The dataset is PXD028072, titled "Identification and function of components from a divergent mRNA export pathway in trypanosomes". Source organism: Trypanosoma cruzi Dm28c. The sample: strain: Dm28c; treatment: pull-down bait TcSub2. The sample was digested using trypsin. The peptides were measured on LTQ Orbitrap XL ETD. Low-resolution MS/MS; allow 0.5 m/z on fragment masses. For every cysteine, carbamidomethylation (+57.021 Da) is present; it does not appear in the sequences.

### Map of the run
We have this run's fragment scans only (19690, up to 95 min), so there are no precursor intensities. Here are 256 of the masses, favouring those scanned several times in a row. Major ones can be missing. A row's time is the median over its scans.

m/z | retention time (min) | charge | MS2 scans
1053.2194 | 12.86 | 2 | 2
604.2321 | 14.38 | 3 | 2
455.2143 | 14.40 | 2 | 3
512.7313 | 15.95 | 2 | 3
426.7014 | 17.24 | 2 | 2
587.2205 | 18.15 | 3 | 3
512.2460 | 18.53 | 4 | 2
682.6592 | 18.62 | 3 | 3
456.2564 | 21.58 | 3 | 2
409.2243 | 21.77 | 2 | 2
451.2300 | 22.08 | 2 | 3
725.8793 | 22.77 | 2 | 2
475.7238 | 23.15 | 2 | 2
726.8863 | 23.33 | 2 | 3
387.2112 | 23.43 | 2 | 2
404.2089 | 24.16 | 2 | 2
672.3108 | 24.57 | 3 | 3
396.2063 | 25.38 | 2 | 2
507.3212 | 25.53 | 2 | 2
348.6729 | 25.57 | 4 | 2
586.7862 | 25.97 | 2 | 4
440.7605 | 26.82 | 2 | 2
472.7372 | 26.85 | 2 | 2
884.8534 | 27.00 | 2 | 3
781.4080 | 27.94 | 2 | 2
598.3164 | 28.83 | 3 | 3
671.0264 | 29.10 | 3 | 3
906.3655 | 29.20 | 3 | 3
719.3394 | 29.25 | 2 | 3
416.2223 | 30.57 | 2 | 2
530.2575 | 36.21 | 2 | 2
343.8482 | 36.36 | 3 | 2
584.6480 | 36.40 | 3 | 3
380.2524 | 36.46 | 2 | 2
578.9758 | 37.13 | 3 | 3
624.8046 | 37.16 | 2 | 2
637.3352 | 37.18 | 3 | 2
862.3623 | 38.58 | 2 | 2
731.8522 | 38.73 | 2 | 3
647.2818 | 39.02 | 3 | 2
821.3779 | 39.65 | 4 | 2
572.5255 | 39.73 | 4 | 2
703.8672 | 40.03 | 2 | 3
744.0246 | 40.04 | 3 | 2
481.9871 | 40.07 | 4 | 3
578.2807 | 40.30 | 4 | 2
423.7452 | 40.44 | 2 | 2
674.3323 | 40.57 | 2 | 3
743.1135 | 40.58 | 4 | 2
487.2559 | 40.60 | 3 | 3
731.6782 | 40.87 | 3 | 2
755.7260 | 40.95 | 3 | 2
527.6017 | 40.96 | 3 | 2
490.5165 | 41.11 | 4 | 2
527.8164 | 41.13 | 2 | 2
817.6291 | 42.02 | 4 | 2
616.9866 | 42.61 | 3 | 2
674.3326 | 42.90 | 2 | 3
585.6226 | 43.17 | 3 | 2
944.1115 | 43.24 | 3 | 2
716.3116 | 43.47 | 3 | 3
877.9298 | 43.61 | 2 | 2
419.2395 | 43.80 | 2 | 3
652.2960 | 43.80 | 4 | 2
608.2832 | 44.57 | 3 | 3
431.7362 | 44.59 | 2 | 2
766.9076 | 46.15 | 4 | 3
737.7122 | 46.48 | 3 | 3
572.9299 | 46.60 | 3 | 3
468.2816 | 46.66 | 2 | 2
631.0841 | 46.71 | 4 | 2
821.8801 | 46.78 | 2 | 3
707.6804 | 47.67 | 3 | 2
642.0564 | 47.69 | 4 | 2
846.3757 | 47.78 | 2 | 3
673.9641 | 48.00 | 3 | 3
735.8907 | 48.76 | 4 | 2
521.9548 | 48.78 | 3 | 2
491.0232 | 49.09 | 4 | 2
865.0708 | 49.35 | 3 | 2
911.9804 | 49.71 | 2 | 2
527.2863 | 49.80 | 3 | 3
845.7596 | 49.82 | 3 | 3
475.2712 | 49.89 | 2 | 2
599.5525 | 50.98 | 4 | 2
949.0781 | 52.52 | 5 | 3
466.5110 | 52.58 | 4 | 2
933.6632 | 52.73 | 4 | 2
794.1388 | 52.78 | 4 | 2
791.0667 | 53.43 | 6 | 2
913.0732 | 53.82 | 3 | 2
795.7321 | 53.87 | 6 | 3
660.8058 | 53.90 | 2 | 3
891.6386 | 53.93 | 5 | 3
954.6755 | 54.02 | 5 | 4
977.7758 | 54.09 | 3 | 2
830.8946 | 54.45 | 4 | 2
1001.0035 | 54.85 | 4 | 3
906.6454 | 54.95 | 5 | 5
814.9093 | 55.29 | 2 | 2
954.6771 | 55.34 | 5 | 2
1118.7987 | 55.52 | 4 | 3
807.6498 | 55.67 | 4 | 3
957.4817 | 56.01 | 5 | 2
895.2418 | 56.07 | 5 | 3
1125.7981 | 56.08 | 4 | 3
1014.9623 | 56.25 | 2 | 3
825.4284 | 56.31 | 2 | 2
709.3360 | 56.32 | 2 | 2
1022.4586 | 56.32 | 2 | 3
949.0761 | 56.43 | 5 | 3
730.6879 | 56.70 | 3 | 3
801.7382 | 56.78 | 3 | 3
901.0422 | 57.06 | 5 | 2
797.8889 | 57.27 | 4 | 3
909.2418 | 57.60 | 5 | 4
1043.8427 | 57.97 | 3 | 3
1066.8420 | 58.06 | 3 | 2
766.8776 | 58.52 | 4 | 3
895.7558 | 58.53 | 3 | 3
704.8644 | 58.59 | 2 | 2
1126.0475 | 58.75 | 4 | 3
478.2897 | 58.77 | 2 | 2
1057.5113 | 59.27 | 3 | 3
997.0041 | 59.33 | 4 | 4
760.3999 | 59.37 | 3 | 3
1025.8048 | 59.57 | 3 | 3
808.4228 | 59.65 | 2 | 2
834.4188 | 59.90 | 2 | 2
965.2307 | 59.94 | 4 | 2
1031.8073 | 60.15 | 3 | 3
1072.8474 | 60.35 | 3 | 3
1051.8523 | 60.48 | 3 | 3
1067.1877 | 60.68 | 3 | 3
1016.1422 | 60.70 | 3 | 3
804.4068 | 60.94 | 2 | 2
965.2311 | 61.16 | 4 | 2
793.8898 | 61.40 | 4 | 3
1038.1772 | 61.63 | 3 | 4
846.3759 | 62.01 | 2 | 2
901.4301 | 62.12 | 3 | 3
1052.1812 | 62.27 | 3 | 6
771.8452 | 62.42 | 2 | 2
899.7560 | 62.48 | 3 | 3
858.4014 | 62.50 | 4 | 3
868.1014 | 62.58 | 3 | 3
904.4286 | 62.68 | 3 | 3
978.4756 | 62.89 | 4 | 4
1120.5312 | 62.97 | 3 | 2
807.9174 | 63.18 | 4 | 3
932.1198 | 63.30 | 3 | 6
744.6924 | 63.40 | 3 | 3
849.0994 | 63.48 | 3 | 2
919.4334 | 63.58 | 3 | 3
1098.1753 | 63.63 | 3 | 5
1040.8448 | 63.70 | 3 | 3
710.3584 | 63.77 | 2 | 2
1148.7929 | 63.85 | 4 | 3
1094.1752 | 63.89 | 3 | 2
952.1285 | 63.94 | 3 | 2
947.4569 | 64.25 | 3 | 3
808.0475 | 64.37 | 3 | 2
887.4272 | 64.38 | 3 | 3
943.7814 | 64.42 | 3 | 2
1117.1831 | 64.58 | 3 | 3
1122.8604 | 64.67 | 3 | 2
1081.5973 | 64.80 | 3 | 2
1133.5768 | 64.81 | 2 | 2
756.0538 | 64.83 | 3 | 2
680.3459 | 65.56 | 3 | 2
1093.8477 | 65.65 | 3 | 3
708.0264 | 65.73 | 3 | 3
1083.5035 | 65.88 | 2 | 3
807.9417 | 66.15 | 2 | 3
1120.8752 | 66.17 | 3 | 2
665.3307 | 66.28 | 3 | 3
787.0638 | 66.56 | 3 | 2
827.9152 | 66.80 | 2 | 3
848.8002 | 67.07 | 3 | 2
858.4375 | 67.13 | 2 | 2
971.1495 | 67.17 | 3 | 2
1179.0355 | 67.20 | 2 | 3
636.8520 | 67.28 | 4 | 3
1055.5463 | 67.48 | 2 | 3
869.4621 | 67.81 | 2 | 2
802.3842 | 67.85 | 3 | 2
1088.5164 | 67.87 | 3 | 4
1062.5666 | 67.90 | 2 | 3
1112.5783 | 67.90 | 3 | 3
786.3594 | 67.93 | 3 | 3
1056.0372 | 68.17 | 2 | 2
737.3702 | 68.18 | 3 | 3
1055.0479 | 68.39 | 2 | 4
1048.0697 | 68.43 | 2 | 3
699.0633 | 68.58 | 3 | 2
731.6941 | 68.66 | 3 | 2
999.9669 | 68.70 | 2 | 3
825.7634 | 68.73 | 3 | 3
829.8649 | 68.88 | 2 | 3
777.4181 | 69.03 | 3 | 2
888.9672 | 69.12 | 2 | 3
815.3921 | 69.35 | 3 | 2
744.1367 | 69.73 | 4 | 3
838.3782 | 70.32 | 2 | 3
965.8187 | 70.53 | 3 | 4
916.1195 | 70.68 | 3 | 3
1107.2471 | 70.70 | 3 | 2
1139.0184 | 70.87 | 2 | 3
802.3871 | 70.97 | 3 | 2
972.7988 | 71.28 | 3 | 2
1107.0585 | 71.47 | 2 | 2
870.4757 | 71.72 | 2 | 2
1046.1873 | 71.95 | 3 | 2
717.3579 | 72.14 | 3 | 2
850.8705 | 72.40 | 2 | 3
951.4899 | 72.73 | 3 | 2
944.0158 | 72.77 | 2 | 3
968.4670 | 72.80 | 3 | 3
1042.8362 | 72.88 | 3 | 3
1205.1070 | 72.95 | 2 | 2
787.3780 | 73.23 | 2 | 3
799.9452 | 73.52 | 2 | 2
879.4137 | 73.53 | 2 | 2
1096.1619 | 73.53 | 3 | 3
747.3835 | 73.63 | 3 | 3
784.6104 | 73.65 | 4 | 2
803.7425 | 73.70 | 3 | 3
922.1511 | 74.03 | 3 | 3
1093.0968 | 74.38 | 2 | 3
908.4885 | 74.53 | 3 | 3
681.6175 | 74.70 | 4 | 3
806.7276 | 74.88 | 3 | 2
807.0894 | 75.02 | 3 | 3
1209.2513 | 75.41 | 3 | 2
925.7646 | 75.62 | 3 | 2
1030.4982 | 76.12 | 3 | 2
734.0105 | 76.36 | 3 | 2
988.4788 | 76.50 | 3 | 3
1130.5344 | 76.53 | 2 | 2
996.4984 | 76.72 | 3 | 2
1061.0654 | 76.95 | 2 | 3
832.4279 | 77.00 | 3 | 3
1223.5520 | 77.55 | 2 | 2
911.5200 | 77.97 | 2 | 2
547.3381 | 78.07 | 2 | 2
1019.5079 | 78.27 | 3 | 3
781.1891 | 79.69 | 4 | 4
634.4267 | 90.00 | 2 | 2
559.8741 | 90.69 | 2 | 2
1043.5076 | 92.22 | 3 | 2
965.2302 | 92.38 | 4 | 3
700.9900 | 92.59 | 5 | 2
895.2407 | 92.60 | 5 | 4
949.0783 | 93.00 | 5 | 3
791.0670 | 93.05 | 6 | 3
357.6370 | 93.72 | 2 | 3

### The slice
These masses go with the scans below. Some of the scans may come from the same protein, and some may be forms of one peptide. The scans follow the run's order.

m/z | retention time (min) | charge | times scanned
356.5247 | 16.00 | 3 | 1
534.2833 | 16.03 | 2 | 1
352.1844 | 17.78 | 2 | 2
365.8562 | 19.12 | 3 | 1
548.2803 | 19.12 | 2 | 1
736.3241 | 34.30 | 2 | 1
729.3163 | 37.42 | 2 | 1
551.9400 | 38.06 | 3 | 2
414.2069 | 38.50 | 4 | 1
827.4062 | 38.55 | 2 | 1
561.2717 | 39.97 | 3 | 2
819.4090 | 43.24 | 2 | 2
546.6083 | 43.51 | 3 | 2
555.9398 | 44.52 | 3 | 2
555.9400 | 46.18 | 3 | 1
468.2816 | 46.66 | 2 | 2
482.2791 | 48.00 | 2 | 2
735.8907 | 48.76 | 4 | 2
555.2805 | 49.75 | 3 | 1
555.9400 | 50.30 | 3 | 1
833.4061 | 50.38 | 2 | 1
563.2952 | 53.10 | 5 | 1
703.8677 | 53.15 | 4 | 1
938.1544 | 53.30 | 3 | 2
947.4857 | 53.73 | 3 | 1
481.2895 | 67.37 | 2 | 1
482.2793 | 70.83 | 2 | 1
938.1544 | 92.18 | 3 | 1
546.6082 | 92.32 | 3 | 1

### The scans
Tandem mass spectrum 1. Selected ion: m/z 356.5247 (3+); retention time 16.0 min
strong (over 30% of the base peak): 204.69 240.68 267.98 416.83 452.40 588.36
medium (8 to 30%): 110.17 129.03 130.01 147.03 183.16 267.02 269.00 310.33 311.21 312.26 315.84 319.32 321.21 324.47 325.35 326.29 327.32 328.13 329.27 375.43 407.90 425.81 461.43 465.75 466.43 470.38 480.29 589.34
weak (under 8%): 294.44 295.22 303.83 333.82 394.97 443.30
Peak assignments: 129.03 = y1-H2O, 147.03 = y1, 183.16 = b3^2, 240.68 = b4^2, 315.84 = b6-H2O^2, 319.32 = y3, 375.43 = b7^2, 416.83 = b8-H2O^2, 425.81 = b8^2, 452.40 = b9-H2O^2, 461.43 = b9^2, 465.75 = y9^2, 480.29 = b4, 588.36 = y6, 589.34 = y6 iso1
Match: HARDPATTAK
Confidence in the match: confident
Competing matches: n/a

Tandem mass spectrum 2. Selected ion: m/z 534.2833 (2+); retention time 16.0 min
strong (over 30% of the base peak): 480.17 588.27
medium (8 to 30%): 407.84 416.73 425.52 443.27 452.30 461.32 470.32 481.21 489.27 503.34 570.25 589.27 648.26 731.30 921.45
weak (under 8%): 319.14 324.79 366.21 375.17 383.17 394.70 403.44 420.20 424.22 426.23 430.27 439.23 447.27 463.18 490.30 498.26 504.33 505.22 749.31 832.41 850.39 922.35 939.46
Same neutral mass as scan 1, at another charge and at about the same time. Shared peaks include that scan's b4, b9^2, y3 and y6.
Peak assignments: 319.14 = y3, 420.20 = y4, 430.27 = y8^2, 452.30 = a4 or b9-H2O^2, 461.32 = b9^2, 463.18 = b4-NH3, 480.17 = b4, 481.21 = b4 iso1, 570.25 = y6-H2O, 588.27 = y6, 589.27 = y6 iso1, 648.26 = b6, 731.30 = b7-H2O, 749.31 = b7, 832.41 = b8-H2O, 850.39 = b8, 921.45 = b9, 922.35 = b9 iso1
Match: HARDPATTAK
Confidence in the match: confident
Competing matches: n/a

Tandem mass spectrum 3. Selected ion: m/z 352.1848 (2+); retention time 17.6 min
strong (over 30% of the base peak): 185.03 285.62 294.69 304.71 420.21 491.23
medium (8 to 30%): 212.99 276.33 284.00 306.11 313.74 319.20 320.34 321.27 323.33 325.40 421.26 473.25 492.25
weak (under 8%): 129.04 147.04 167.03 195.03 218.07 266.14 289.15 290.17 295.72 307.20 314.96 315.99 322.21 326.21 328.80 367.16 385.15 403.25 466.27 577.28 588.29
Compared with scan 2, this peptide measures about 364.20 Da lighter. The peaks in common include scan 2's y3, y4 and y6. Shifted by that mass: that scan's b6 to 284.00 (b3 here), b7 to 385.15 (b4 here).
Peak assignments: 129.04 = y1-H2O, 147.04 = y1, 185.03 = a2, 195.03 = b2-H2O, 212.99 = b2, 218.07 = y2, 266.14 = b3-H2O, 284.00 = b3, 294.69 = y6^2, 319.20 = y3, 367.16 = b4-H2O, 385.15 = b4, 403.25 = y4-NH3, 420.21 = y4, 421.26 = y4 iso1, 473.25 = y5-H2O, 491.23 = y5, 492.25 = y5 iso1, 588.29 = y6
Match: DPATTAK
Confidence in the match: confident
Competing matches: n/a

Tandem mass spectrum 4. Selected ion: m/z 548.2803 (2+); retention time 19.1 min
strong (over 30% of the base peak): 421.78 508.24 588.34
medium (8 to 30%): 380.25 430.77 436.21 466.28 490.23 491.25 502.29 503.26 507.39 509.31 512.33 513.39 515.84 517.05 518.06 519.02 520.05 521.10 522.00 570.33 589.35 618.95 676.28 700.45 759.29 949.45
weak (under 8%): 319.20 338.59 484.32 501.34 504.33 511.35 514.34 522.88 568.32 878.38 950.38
Against scan 1, this peptide measures about 27.99 Da heavier. Recurring here: that scan's y3 and y6. Shifted by that mass: that scan's b4 to 508.24.
Peak assignments: 319.20 = y3, 490.23 = b4-H2O, 508.24 = b4, 509.31 = b4 iso1, 570.33 = y6-H2O, 588.34 = y6, 589.35 = y6 iso1, 676.28 = b6, 759.29 = b7-H2O, 878.38 = b8, 949.45 = b9, 950.38 = b9 iso1
Match: [+27.9949]-HARDPATTAK
Confidence in the match: leaning
Competing matches: n/a

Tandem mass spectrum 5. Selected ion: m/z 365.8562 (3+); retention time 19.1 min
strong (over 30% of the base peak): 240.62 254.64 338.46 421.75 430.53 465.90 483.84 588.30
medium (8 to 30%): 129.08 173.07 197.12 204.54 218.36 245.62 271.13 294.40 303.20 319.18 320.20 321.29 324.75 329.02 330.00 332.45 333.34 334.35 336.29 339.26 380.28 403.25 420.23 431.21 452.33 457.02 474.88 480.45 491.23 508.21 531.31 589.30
Relative to scan 1, the neutral mass is about 27.99 Da heavier. Shared peaks include scan 1's y3, y6 and y9^2. Moved by the same mass, divided by the ion's charge: scan 1's b3^2 to 197.12, b4 to 508.21, b4^2 to 254.64.
Peak assignments: 129.08 = y1-H2O, 197.12 = b3^2, 254.64 = b4^2, 303.20 = b5^2, 319.18 = y3, 338.46 = b6^2, 380.28 = b7-H2O^2, 403.25 = y4-NH3, 420.23 = y4, 430.53 = y8^2, 465.90 = y9^2, 491.23 = y5, 508.21 = b4, 588.30 = y6, 589.30 = y6 iso1
Match: [+27.9949]-HARDPATTAK
Confidence in the match: fairly confident
Competing matches: n/a

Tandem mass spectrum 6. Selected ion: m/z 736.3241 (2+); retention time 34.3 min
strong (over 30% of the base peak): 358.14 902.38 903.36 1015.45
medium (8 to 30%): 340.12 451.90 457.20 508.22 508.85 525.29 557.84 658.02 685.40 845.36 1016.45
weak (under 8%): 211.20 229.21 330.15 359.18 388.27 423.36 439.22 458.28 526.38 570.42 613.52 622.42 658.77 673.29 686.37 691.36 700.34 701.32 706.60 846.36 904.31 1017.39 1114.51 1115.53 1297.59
Peak assignments: 211.20 = b2-H2O, 229.21 = b2, 330.15 = a3, 340.12 = b3-H2O, 358.14 = b3, 359.18 = b3 iso1, 388.27 = y3, 423.36 = y6^2, 439.22 = b4-H2O, 451.90 = y7^2, 457.20 = b4, 458.28 = b4 iso1, 508.22 = y4-NH3 or y8^2, 525.29 = y4, 526.38 = y4 iso1, 557.84 = y9^2, 570.42 = b5, 622.42 = y10^2, 658.02 = y11^2, 685.40 = y5, 686.37 = y5 iso1, 845.36 = y6, 846.36 = y6 iso1, 902.38 = y7, 903.36 = y7 iso1, 1015.45 = y8, 1016.45 = y8 iso1, 1114.51 = y9, 1115.53 = y9 iso1
Match: [+42.0106]-DAEVIGCCHNVR
Confidence in the match: fairly confident
Competing matches: n/a

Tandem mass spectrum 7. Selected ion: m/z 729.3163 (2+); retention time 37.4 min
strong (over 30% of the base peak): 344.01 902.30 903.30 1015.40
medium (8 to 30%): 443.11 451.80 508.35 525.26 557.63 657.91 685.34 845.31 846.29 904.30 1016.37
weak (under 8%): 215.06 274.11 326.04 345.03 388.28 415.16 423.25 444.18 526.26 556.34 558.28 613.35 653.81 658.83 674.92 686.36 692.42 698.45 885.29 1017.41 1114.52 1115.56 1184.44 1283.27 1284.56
Relative to scan 6, this peptide measures about 14.02 Da lighter. Shared peaks include scan 6's y6, y6^2, y7, y7^2, y8, y9, y9^2 and y11^2. Moved by the same mass: that scan's b2 to 215.06, b3 to 344.01, b4 to 443.11, b5 to 556.34.
Peak assignments: 215.06 = b2, 274.11 = y2, 326.04 = b3-H2O, 344.01 = b3, 388.28 = y3, 415.16 = a4, 423.25 = y6^2, 443.11 = b4, 444.18 = b4 iso1, 451.80 = y7^2, 508.35 = y8^2, 525.26 = y4, 526.26 = y4 iso1, 556.34 = b5, 557.63 = y9^2, 657.91 = y11^2, 685.34 = y5, 686.36 = y5 iso1, 845.31 = y6, 846.29 = y6 iso1, 885.29 = y7-NH3, 902.30 = y7, 903.30 = y7 iso1, 1015.40 = y8, 1016.37 = y8 iso1, 1114.52 = y9, 1115.56 = y9 iso1, 1184.44 = b10
Match: [+27.9949]-DAEVIGCCHNVR
Confidence in the match: fairly confident
Competing matches: n/a

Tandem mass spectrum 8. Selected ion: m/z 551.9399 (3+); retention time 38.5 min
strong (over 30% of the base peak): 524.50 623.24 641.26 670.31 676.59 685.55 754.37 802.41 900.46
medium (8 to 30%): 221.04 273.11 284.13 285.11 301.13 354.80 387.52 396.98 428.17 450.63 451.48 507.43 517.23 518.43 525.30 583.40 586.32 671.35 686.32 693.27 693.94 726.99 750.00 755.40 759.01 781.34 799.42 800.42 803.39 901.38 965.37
Peak assignments: 284.13 = y2, 285.11 = b2, 301.13 = y7^3, 428.17 = b8^2, 450.63 = y7^2, 507.43 = y8^2, 583.40 = y4, 586.32 = y10^2, 623.24 = b6-H2O, 641.26 = b6, 670.31 = y5, 671.35 = y5 iso1, 685.55 = y12^2, 750.00 = y13-H2O^2, 754.37 = b7 or b13^2, 759.01 = y13^2, 799.42 = y6, 900.46 = y7, 901.38 = y7 iso1
Match: HM[+15.9949]PTGTLTESWLHK
Confidence in the match: confident
Competing matches: n/a

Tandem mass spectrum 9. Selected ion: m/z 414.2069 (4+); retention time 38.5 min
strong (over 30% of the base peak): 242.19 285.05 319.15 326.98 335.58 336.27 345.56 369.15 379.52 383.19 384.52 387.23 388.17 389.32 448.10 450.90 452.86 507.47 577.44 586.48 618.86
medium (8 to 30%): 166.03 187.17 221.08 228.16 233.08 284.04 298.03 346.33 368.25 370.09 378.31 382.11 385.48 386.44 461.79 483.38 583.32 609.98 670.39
Same neutral mass as scan 8, in a different charge state and at about the same time. The peaks in common include that scan's b2, y2, y4, y5, y7^2, y8^2 and y10^2.
Peak assignments: 242.19 = b4^2, 284.04 = y2, 285.05 = b2, 382.11 = b3, 450.90 = y7^2, 483.38 = b4, 507.47 = y8^2, 583.32 = y4, 586.48 = y10^2, 670.39 = y5
Match: HM[+15.9949]PTGTLTESWLHK
Confidence in the match: confident
Competing matches: n/a

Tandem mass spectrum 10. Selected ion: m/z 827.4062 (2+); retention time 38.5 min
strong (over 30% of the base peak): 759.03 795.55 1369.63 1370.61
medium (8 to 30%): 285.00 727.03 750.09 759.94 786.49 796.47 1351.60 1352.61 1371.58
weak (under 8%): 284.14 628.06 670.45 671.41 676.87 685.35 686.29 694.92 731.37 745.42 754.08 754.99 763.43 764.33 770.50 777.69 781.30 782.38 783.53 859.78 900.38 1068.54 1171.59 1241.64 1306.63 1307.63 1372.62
Same neutral mass as scan 8, at another charge and at about the same time. Recurring here: that scan's b2, y2, y5, y7, y12^2 and y13^2.
Peak assignments: 284.14 = y2, 285.00 = b2, 670.45 = y5, 685.35 = y12^2, 750.09 = y13-H2O^2, 759.03 = y13^2, 781.30 = y6-H2O, 782.38 = y6-NH3, 900.38 = y7, 1171.59 = y10, 1351.60 = y12-H2O, 1369.63 = y12
Match: HM[+15.9949]PTGTLTESWLHK
Confidence in the match: fairly confident
Competing matches: n/a

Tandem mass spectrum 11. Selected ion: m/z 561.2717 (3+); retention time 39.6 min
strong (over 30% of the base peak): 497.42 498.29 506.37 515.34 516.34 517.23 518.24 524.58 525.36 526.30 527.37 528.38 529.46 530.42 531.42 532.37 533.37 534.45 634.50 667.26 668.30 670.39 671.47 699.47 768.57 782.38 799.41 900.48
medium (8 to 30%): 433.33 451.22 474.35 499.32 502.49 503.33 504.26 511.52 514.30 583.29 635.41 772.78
Peak assignments: 433.33 = b8-H2O^2, 451.22 = y7^2, 583.29 = y4, 670.39 = y5, 671.47 = y5 iso1, 699.47 = y12^2, 768.57 = b13^2, 772.78 = y13^2, 782.38 = b7, 799.41 = y6, 900.48 = y7
Match: HM[+15.9949]PT[+27.9949]GTLTESWLHK
Confidence in the match: tentative
Competing matches: HM[+15.9949]PTGT[+27.9949]LTESWLHK - doubtful; [+27.9949]-HM[+15.9949]PTGTLTESWLHK - doubtful
Localization is not certain.

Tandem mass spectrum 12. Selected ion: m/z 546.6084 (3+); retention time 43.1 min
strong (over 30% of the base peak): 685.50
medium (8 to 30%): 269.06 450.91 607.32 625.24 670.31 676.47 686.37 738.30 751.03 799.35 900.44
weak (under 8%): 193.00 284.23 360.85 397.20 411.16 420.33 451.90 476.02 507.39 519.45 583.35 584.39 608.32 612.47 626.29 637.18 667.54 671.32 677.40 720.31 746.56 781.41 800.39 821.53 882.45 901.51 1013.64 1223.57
Compared with scan 10, the neutral mass is about 15.99 Da lighter. The peaks in common include that scan's y2, y5, y7 and y12^2. Moved by the same mass, divided by the ion's charge: scan 10's b2 to 269.06, y13^2 to 751.03.
Peak assignments: 269.06 = b2, 284.23 = y2, 397.20 = y3, 411.16 = b8-H2O^2, 420.33 = b8^2, 450.91 = y7^2, 507.39 = y8^2, 583.35 = y4, 607.32 = b6-H2O, 608.32 = b6-H2O iso1, 625.24 = b6, 626.29 = b6 iso1, 670.31 = y5, 671.32 = y5 iso1, 676.47 = y12-H2O^2, 685.50 = y12^2, 720.31 = b7-H2O, 738.30 = b7, 746.56 = b13^2, 751.03 = y13^2, 781.41 = y6-H2O, 799.35 = y6, 882.45 = y7-H2O, 900.44 = y7, 901.51 = y7 iso1, 1013.64 = y8, 1223.57 = b11-H2O
Match: HMPTGTLTESWLHK
Confidence in the match: confident
Competing matches: n/a

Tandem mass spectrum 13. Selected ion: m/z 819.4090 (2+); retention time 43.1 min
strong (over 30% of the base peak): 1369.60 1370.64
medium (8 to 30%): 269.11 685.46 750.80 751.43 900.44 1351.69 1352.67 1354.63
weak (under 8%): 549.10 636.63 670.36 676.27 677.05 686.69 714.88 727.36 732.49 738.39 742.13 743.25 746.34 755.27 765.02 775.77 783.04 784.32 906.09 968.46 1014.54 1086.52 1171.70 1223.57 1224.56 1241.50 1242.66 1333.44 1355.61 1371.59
The same neutral mass as scan 12, in a different charge state and at about the same time. The peaks in common include scan 12's b2, b7, b13^2, y5, y7, y12^2 and y13^2.
Peak assignments: 269.11 = b2, 670.36 = y5, 685.46 = y12^2, 738.39 = b7, 746.34 = b13^2, 750.80 = y13^2, 900.44 = y7, 968.46 = b9, 1171.70 = y10, 1223.57 = b11-H2O, 1241.50 = b11, 1242.66 = b11 iso1, 1351.69 = y12-H2O, 1354.63 = b12, 1355.61 = b12 iso1, 1369.60 = y12, 1370.64 = y12 iso1
Match: HMPTGTLTESWLHK
Confidence in the match: confident
Competing matches: n/a

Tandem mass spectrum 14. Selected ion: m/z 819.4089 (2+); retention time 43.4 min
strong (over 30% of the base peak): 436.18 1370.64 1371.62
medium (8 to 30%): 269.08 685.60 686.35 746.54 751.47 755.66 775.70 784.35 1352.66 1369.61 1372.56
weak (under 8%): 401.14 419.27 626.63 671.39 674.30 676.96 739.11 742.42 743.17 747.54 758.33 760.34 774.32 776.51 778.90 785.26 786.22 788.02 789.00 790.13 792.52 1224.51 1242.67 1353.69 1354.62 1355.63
Same neutral mass as scan 12, in a different charge state and at about the same time. Recurring here: that scan's b2, b13^2 and y12^2.
Peak assignments: 269.08 = b2, 685.60 = y12^2, 746.54 = b13^2, 1352.66 = y12-NH3, 1353.69 = y12-NH3 iso1, 1369.61 = y12
Match: HMPTGTLTESWLHK
Confidence in the match: tentative
Competing matches: n/a

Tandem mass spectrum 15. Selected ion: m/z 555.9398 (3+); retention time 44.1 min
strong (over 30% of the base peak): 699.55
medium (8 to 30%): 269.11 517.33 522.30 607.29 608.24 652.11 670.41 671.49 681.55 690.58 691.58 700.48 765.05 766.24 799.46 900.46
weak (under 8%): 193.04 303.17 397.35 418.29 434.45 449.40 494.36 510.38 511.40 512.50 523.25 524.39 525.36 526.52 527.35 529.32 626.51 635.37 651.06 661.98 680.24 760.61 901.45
Peak assignments: 269.11 = b2, 397.35 = y3, 524.39 = b5, 651.06 = y11^2, 670.41 = y5, 671.49 = y5 iso1, 690.58 = y12-H2O^2, 699.55 = y12^2, 760.61 = b13^2, 765.05 = y13^2, 799.46 = y6, 900.46 = y7, 901.45 = y7 iso1
Match: HMPTGT[+27.9949]LTESWLHK
Confidence in the match: tentative
Competing matches: HMPT[+27.9949]GTLTESWLHK - doubtful; HMPTGTLT[+27.9949]ESWLHK - doubtful
Localization is not certain.

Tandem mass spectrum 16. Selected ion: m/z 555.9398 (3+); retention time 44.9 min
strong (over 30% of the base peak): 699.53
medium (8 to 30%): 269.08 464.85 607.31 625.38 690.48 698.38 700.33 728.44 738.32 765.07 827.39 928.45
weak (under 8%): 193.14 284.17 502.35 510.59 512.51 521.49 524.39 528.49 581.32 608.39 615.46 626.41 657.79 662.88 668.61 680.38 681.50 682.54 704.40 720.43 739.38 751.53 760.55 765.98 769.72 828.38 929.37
Against scan 13, the neutral mass is about 27.99 Da heavier. Recurring here: scan 13's b2 and b7. Shifted by that mass, divided by the ion's charge: that scan's b13^2 to 760.55, y5 to 698.38, y7 to 928.45, y12^2 to 699.53, y13^2 to 765.07.
Peak assignments: 269.08 = b2, 284.17 = y2, 464.85 = y7^2, 521.49 = y8^2, 607.31 = b6-H2O, 608.39 = b6-H2O iso1, 625.38 = b6, 680.38 = y5-H2O, 690.48 = y12-H2O^2, 698.38 = y5, 699.53 = y12^2, 720.43 = b7-H2O, 738.32 = b7, 739.38 = b7 iso1, 760.55 = b13^2, 765.07 = y13^2, 827.39 = y6, 828.38 = y6 iso1, 928.45 = y7, 929.37 = y7 iso1
Match: HMPTGTLTES[+27.9949]WLHK
Confidence in the match: fairly confident
Competing matches: n/a

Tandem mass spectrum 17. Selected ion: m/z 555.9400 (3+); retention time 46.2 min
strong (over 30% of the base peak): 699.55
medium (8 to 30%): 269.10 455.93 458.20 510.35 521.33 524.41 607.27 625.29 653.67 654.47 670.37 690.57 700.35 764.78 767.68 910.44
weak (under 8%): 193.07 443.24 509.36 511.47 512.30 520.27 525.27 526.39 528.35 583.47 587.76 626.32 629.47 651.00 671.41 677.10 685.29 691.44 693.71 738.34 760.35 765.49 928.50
Same precursor as scan 16. A modification may sit on another residue here, which would move the fragments between the two sites. The peaks in common include that scan's b2, b6, b7, b13^2, y7, y8^2, y12^2 and y13^2.
Peak assignments: 269.10 = b2, 455.93 = y7-H2O^2, 510.35 = y13^3, 521.33 = y8^2, 524.41 = b5, 583.47 = y4, 607.27 = b6-H2O, 625.29 = b6, 626.32 = b6 iso1, 651.00 = y11^2, 670.37 = y5, 671.41 = y5 iso1, 690.57 = y12-H2O^2, 699.55 = y12^2, 738.34 = b7, 760.35 = b13^2, 764.78 = y13^2, 910.44 = y7-H2O, 928.50 = y7
Match: HMPTGTLT[+27.9949]ESWLHK
Confidence in the match: leaning
Competing matches: HMPTGTLTES[+27.9949]WLHK - doubtful
Localization is not certain.

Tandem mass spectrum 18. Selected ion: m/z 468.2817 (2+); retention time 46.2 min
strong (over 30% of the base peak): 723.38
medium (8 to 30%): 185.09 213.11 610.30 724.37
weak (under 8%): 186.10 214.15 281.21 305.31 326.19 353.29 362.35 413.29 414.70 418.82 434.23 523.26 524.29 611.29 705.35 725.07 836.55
Peak assignments: 185.09 = a2, 213.11 = b2, 326.19 = b3, 362.35 = y7^2, 413.29 = b4, 418.82 = y8^2, 434.23 = y4-H2O, 523.26 = y5, 524.29 = y5 iso1, 610.30 = y6, 611.29 = y6 iso1, 705.35 = y7-H2O, 723.38 = y7, 724.37 = y7 iso1
Match: VILSAFSAK
Confidence in the match: confident
Competing matches: n/a

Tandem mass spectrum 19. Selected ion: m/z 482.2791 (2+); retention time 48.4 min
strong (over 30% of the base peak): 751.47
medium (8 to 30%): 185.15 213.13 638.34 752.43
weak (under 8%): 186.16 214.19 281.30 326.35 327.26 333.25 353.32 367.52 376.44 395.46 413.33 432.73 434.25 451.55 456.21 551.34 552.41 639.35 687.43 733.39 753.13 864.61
Compared with scan 18, the neutral mass is about 27.99 Da heavier. The peaks in common include scan 18's b2, b3 and b4. Shifted by that mass, divided by the ion's charge: that scan's y5 to 551.34, y6 to 638.34, y7 to 751.47, y7^2 to 376.44.
Peak assignments: 185.15 = a2, 213.13 = b2, 326.35 = b3, 333.25 = y3, 376.44 = y7^2, 413.33 = b4, 551.34 = y5, 552.41 = y5 iso1, 638.34 = y6, 639.35 = y6 iso1, 733.39 = y7-H2O, 751.47 = y7, 752.43 = y7 iso1
Match: VILSAFS[+27.9949]AK
Confidence in the match: fairly confident
Competing matches: n/a

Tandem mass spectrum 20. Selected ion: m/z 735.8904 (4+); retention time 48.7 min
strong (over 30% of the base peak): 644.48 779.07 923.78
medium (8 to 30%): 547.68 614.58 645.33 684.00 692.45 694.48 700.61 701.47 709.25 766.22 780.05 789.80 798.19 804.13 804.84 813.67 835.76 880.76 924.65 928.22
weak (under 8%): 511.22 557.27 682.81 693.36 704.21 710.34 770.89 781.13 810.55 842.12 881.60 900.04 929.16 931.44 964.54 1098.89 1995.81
Peak assignments: 547.68 = y10^2, 557.27 = b6-H2O, 644.48 = y12^2, 684.00 = b16-H2O^2, 709.25 = y22^3, 779.07 = y15^2, 789.80 = y25^3, 835.76 = y16^2, 880.76 = y28^3, 923.78 = y29^3, 928.22 = y18^2, 1098.89 = y23^2
Match: ATETTAGIAGAAAGQLGVLPPPPGTEEHAKK
Confidence in the match: fairly confident
Competing matches: n/a

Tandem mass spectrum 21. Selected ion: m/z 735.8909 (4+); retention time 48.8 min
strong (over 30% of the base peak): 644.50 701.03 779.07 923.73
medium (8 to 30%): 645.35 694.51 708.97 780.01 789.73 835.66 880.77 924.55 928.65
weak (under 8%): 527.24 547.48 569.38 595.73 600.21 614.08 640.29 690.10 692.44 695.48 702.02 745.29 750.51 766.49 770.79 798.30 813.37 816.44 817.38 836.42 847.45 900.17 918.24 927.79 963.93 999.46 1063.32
Same precursor as scan 20 and at about the same time. Recurring here: that scan's y12^2, y15^2, y16^2, y25^3, y28^3 and y29^3.
Peak assignments: 644.50 = y12^2, 701.03 = y13^2, 745.29 = b8, 779.07 = y15^2, 789.73 = y25^3, 816.44 = b9, 835.66 = y16^2, 880.77 = y28^3, 923.73 = y29^3, 1063.32 = y22^2
Match: ATETTAGIAGAAAGQLGVLPPPPGTEEHAKK
Confidence in the match: confident
Competing matches: n/a

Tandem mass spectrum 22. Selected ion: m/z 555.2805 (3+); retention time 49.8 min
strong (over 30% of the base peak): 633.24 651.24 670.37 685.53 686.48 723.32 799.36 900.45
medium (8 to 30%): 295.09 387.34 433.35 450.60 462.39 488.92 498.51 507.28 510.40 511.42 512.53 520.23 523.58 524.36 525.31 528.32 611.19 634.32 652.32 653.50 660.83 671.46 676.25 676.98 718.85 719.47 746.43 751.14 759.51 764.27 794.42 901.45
Relative to scan 13, this peptide measures about 26.02 Da heavier. The peaks in common include that scan's y5, y7, y12^2 and y13^2. Moved by the same mass, divided by the ion's charge: that scan's b2 to 295.09, b7 to 764.27, b13^2 to 759.51.
Peak assignments: 295.09 = b2, 433.35 = b8^2, 450.60 = y7^2, 488.92 = b9-H2O^2, 507.28 = y8^2, 633.24 = b6-H2O, 651.24 = b6, 670.37 = y5, 671.46 = y5 iso1, 685.53 = y12^2, 751.14 = y13^2, 759.51 = b13^2, 764.27 = b7, 799.36 = y6, 900.45 = y7, 901.45 = y7 iso1
Match: [+26.0157]-HMPTGTLTESWLHK
Confidence in the match: leaning
Competing matches: n/a

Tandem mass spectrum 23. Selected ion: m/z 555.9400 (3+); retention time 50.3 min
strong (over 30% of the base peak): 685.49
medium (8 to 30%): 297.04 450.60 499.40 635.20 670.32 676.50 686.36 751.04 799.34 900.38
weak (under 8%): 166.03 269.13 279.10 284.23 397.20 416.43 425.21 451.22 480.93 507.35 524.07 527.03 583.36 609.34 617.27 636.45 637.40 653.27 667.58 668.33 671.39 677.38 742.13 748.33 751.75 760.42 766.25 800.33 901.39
Relative to scan 13, this peptide measures about 27.99 Da heavier. Shared peaks include scan 13's y5, y7, y12^2 and y13^2. Shifted by that mass, divided by the ion's charge: scan 13's b2 to 297.04, b7 to 766.25, b13^2 to 760.42.
Peak assignments: 166.03 = b1, 269.13 = a2, 279.10 = b2-H2O, 284.23 = y2, 297.04 = b2, 397.20 = y3, 450.60 = y7^2, 583.36 = y4, 635.20 = b11^2 or b6-H2O, 670.32 = y5, 671.39 = y5 iso1, 676.50 = y12-H2O^2, 685.49 = y12^2, 748.33 = b7-H2O, 751.04 = y13^2, 760.42 = b13^2, 766.25 = b7, 799.34 = y6, 800.33 = y6 iso1, 900.38 = y7, 901.39 = y7 iso1
Match: [+27.9949]-HMPTGTLTESWLHK
Confidence in the match: fairly confident
Competing matches: n/a

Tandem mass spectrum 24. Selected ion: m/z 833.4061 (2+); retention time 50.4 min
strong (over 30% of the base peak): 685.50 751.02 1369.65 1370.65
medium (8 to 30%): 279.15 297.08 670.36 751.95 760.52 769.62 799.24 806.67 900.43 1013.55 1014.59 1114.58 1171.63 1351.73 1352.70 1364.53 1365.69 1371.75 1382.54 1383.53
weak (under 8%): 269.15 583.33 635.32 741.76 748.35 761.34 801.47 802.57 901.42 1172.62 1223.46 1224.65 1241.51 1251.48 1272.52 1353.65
The same neutral mass as scan 23, at another charge and at about the same time. Shared peaks include that scan's b2, b13^2, y4, y5, y6, y7, y12^2 and y13^2.
Peak assignments: 269.15 = a2, 279.15 = b2-H2O, 297.08 = b2, 583.33 = y4, 670.36 = y5, 685.50 = y12^2, 741.76 = y13-H2O^2, 748.35 = b7-H2O, 751.02 = y13^2, 760.52 = b13^2, 799.24 = y6, 900.43 = y7, 901.42 = y7 iso1, 1013.55 = y8, 1014.59 = y8 iso1, 1114.58 = y9, 1171.63 = y10, 1172.62 = y10 iso1, 1241.51 = a11, 1251.48 = b11-H2O, 1272.52 = y11, 1351.73 = y12-H2O, 1364.53 = b12-H2O, 1369.65 = y12, 1370.65 = y12 iso1, 1382.54 = b12, 1383.53 = b12 iso1
Match: [+27.9949]-HMPTGTLTESWLHK
Confidence in the match: leaning
Competing matches: n/a

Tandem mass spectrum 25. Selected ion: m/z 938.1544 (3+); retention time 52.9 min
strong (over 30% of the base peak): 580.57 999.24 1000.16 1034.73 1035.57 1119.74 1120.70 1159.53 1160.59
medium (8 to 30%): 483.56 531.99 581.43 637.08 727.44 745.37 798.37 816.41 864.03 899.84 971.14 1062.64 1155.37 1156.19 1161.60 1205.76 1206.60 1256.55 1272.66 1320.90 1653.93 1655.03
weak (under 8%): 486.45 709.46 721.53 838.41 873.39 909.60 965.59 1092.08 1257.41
Relative to scan 20, the neutral mass is about 128.09 Da lighter. Shifted by that mass, divided by the ion's charge: scan 20's y10^2 to 483.56 (y9^2 here), y12^2 to 580.57 (y11^2 here), y18^2 to 864.03 (y17^2 here), y23^2 to 1034.73 (y22^2 here).
Peak assignments: 483.56 = y9^2, 486.45 = b5-H2O, 531.99 = y10^2, 580.57 = y11^2, 721.53 = b17^2, 727.44 = b8-H2O, 745.37 = b8, 798.37 = b9-H2O or y26-H2O^3, 816.41 = b9, 864.03 = y17^2, 873.39 = b10, 899.84 = y18^2, 965.59 = y9, 999.24 = y21^2, 1034.73 = y22^2, 1062.64 = y10, 1119.74 = y24^2, 1155.37 = y25^2, 1159.53 = y11, 1160.59 = y11 iso1, 1205.76 = y26^2, 1256.55 = y27^2, 1272.66 = y12, 1320.90 = y28^2, 1653.93 = b19, 1655.03 = b19 iso1
Match: ATETTAGIAGAAAGQLGVLPPPPGTEEHAK
Confidence in the match: fairly confident
Competing matches: n/a

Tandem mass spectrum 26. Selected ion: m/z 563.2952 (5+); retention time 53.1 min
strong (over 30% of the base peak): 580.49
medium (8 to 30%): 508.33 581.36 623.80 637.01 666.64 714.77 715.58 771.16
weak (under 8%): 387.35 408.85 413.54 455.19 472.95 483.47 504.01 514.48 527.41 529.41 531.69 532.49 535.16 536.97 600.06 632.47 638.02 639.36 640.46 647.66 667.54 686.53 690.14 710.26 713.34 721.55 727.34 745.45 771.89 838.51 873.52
Same neutral mass as scan 25, at another charge and at about the same time. Shared peaks include that scan's b8, b10 and y11^2.
Peak assignments: 508.33 = b12^2, 580.49 = y11^2, 623.80 = y19^3, 632.47 = b7, 666.64 = y21^3, 745.45 = b8, 873.52 = b10
Match: ATETTAGIAGAAAGQLGVLPPPPGTEEHAK
Confidence in the match: confident
Competing matches: n/a

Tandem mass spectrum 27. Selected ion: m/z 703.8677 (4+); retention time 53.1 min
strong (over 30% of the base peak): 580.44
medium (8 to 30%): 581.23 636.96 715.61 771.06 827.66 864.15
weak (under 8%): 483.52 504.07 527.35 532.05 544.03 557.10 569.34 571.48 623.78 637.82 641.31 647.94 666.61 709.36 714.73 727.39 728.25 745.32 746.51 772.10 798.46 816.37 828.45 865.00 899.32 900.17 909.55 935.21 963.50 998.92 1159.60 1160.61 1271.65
Same neutral mass as scan 25, at another charge and at about the same time. The peaks in common include scan 25's b8, b9, y11, y11^2, y17^2 and y21^2.
Peak assignments: 504.07 = b5, 580.44 = y11^2, 727.39 = b8-H2O, 728.25 = b8-H2O iso1, 745.32 = b8, 746.51 = b8 iso1, 771.06 = b18^2, 816.37 = b9, 827.66 = b19^2, 864.15 = y17^2, 935.21 = y19^2, 998.92 = y21^2, 1159.60 = y11, 1160.61 = y11 iso1, 1271.65 = b15
Match: ATETTAGIAGAAAGQLGVLPPPPGTEEHAK
Confidence in the match: confident
Competing matches: n/a

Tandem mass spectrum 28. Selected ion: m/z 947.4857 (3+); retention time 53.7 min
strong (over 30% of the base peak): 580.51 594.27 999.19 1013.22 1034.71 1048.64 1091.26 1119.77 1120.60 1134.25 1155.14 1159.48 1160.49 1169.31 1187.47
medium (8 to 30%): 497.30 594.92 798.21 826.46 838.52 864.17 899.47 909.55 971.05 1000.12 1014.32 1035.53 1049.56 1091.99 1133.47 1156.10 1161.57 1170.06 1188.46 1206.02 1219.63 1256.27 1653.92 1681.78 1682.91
Peak assignments: 580.51 = y11^2, 826.46 = b9-H2O or y16-H2O^2, 864.17 = y17^2, 899.47 = y18^2, 999.19 = y21^2, 1034.71 = y22^2, 1091.26 = y23^2, 1119.77 = y24^2, 1155.14 = y25^2, 1159.48 = y11, 1160.49 = y11 iso1, 1170.06 = b26-H2O^2, 1219.63 = y26^2, 1681.78 = b19, 1682.91 = b19 iso1
Match: ATETT[+27.9949]AGIAGAAAGQLGVLPPPPGTEEHAK
Confidence in the match: doubtful
Competing matches: AT[+27.9949]ETTAGIAGAAAGQLGVLPPPPGTEEHAK - doubtful; [+27.9949]-ATETTAGIAGAAAGQLGVLPPPPGTEEHAK - doubtful; ATET[+27.9949]TAGIAGAAAGQLGVLPPPPGTEEHAK - doubtful
Localization is not certain.

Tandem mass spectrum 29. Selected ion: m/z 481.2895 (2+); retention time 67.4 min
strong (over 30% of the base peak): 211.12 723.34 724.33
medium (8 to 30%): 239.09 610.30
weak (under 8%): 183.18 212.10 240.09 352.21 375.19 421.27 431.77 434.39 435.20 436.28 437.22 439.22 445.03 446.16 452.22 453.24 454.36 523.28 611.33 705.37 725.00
Peak assignments: 211.12 = a2, 239.09 = b2, 352.21 = b3, 439.22 = b4, 452.22 = y4, 523.28 = y5, 610.30 = y6, 611.33 = y6 iso1, 723.34 = y7, 724.33 = y7 iso1
Match: [+26.0157]-VILSAFSAK
Confidence in the match: tentative
Competing matches: n/a

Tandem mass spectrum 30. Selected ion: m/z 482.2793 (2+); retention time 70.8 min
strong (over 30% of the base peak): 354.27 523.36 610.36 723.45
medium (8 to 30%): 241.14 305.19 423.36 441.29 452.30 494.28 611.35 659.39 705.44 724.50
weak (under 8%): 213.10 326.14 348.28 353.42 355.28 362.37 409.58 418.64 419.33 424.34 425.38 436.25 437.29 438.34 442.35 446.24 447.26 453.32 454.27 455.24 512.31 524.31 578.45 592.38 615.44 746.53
Relative to scan 18, the neutral mass is about 28.00 Da heavier. Shared peaks include scan 18's y5, y6, y7 and y7^2. Shifted by that mass: scan 18's b2 to 241.14, b3 to 354.27, b4 to 441.29.
Peak assignments: 213.10 = a2, 241.14 = b2, 305.19 = y3, 354.27 = b3, 355.28 = b3 iso1, 362.37 = y7^2, 423.36 = b4-H2O, 424.34 = b4-H2O iso1, 441.29 = b4, 442.35 = b4 iso1, 452.30 = y4, 453.32 = y4 iso1, 494.28 = b5-H2O, 512.31 = b5, 523.36 = y5, 524.31 = y5 iso1, 592.38 = y6-H2O, 610.36 = y6, 611.35 = y6 iso1, 659.39 = b6, 705.44 = y7-H2O, 723.45 = y7, 724.50 = y7 iso1, 746.53 = b7
Match: [+27.9949]-VILSAFSAK
Confidence in the match: fairly confident
Competing matches: n/a

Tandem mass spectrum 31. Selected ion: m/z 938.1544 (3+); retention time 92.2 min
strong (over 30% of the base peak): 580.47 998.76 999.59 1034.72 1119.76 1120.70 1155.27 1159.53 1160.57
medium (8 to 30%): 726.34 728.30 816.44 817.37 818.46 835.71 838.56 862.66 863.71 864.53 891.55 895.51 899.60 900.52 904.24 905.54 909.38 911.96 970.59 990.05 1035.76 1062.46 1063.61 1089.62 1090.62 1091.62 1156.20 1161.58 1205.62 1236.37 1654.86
Same precursor as scan 25, but 39 min later. Shared peaks include scan 25's y11, y11^2, y18^2, y21^2, y22^2, y24^2, y25^2 and y26^2.
Peak assignments: 580.47 = y11^2, 816.44 = b9, 835.71 = y16^2, 899.60 = y18^2, 970.59 = y20^2, 990.05 = y21-H2O^2, 998.76 = y21^2, 1034.72 = y22^2, 1062.46 = y10, 1119.76 = y24^2, 1155.27 = y25^2, 1159.53 = y11, 1160.57 = y11 iso1, 1205.62 = y26^2
Match: ATETTAGIAGAAAGQLGVLPPPPGTEEHAK
Confidence in the match: fairly confident
Competing matches: n/a

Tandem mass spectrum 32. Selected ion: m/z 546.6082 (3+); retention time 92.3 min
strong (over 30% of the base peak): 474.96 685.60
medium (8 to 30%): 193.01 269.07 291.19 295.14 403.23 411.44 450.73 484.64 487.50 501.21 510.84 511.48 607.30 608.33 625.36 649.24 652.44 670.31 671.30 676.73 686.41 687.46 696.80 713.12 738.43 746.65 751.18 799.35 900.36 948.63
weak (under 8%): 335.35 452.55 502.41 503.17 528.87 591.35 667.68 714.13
Same precursor as scan 12, but 49 min later. Shared peaks include that scan's b7, b13^2, y5, y6, y7, y7^2, y12^2 and y13^2.
Peak assignments: 269.07 = b2, 411.44 = b8-H2O^2, 450.73 = y7^2, 484.64 = b9^2, 501.21 = y13^3, 607.30 = b6-H2O, 625.36 = b6, 670.31 = y5, 671.30 = y5 iso1, 685.60 = y12^2, 738.43 = b7, 746.65 = b13^2, 751.18 = y13^2, 799.35 = y6, 900.36 = y7
Match: HMPTGTLTESWLHK
Confidence in the match: confident
Competing matches: n/a

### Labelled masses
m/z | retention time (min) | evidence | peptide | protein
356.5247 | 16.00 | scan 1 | HARDPATTAK | Uncharacterized protein (V5BFQ6)
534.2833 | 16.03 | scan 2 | HARDPATTAK | Uncharacterized protein (V5BFQ6)
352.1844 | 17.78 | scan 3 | DPATTAK | Uncharacterized protein (V5BFQ6)
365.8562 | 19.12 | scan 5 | [+27.9949]-HARDPATTAK | Uncharacterized protein (V5BFQ6)
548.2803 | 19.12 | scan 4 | [+27.9949]-HARDPATTAK (uncertain) | Uncharacterized protein (V5BFQ6), if the peptide is right
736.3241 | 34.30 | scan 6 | [+42.0106]-DAEVIGCCHNVR | Uncharacterized protein (V5BFQ6)
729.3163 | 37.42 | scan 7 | [+27.9949]-DAEVIGCCHNVR | Uncharacterized protein (V5BFQ6)
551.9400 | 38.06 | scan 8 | HM[+15.9949]PTGTLTESWLHK | Uncharacterized protein (V5BFQ6)
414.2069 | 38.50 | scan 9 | HM[+15.9949]PTGTLTESWLHK | Uncharacterized protein (V5BFQ6)
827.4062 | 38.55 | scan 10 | HM[+15.9949]PTGTLTESWLHK | Uncharacterized protein (V5BFQ6)
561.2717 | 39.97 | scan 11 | HM[+15.9949]PT[+27.9949]GTLTESWLHK (site uncertain) | Uncharacterized protein (V5BFQ6)
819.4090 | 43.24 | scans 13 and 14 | HMPTGTLTESWLHK | Uncharacterized protein (V5BFQ6)
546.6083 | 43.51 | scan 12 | HMPTGTLTESWLHK | Uncharacterized protein (V5BFQ6)
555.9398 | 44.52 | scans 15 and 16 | HMPTGTLTES[+27.9949]WLHK | Uncharacterized protein (V5BFQ6)
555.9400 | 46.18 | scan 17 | HMPTGTLT[+27.9949]ESWLHK (site uncertain) | Uncharacterized protein (V5BFQ6)
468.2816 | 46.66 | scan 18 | VILSAFSAK | Uncharacterized protein (V5BFQ6)
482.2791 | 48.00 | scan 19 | VILSAFS[+27.9949]AK | Uncharacterized protein (V5BFQ6)
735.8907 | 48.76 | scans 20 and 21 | ATETTAGIAGAAAGQLGVLPPPPGTEEHAKK | Uncharacterized protein (V5BFQ6)
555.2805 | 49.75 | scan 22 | [+26.0157]-HMPTGTLTESWLHK (uncertain) | Uncharacterized protein (V5BFQ6), if the peptide is right
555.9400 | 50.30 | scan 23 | [+27.9949]-HMPTGTLTESWLHK | Uncharacterized protein (V5BFQ6)
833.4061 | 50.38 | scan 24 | [+27.9949]-HMPTGTLTESWLHK (uncertain) | Uncharacterized protein (V5BFQ6), if the peptide is right
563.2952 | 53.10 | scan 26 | ATETTAGIAGAAAGQLGVLPPPPGTEEHAK | Uncharacterized protein (V5BFQ6)
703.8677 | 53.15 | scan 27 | ATETTAGIAGAAAGQLGVLPPPPGTEEHAK | Uncharacterized protein (V5BFQ6)
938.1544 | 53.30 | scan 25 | ATETTAGIAGAAAGQLGVLPPPPGTEEHAK | Uncharacterized protein (V5BFQ6)
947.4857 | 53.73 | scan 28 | ATETT[+27.9949]AGIAGAAAGQLGVLPPPPGTEEHAK (only a guess) | Uncharacterized protein (V5BFQ6), if the peptide is right
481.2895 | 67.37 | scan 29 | [+26.0157]-VILSAFSAK (only a guess) | Uncharacterized protein (V5BFQ6), if the peptide is right
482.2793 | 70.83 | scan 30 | [+27.9949]-VILSAFSAK | Uncharacterized protein (V5BFQ6)
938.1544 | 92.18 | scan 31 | ATETTAGIAGAAAGQLGVLPPPPGTEEHAK | Uncharacterized protein (V5BFQ6)
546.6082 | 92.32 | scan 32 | HMPTGTLTESWLHK | Uncharacterized protein (V5BFQ6)

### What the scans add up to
- Scans 1, 2, 3, 5, 6, 7, 8, 9, 10, 11, 12, 13, 16, 17, 18, 19, 20, 21, 23, 25, 26, 27, 30, 31 and 32: 7 peptides of Uncharacterized protein (TCDM_06825, V5BFQ6). These scans cover residues 445-479 and 487-527 of its 562 residues. Scans 4, 14, 15, 22, 24, 28 and 29 may belong here too.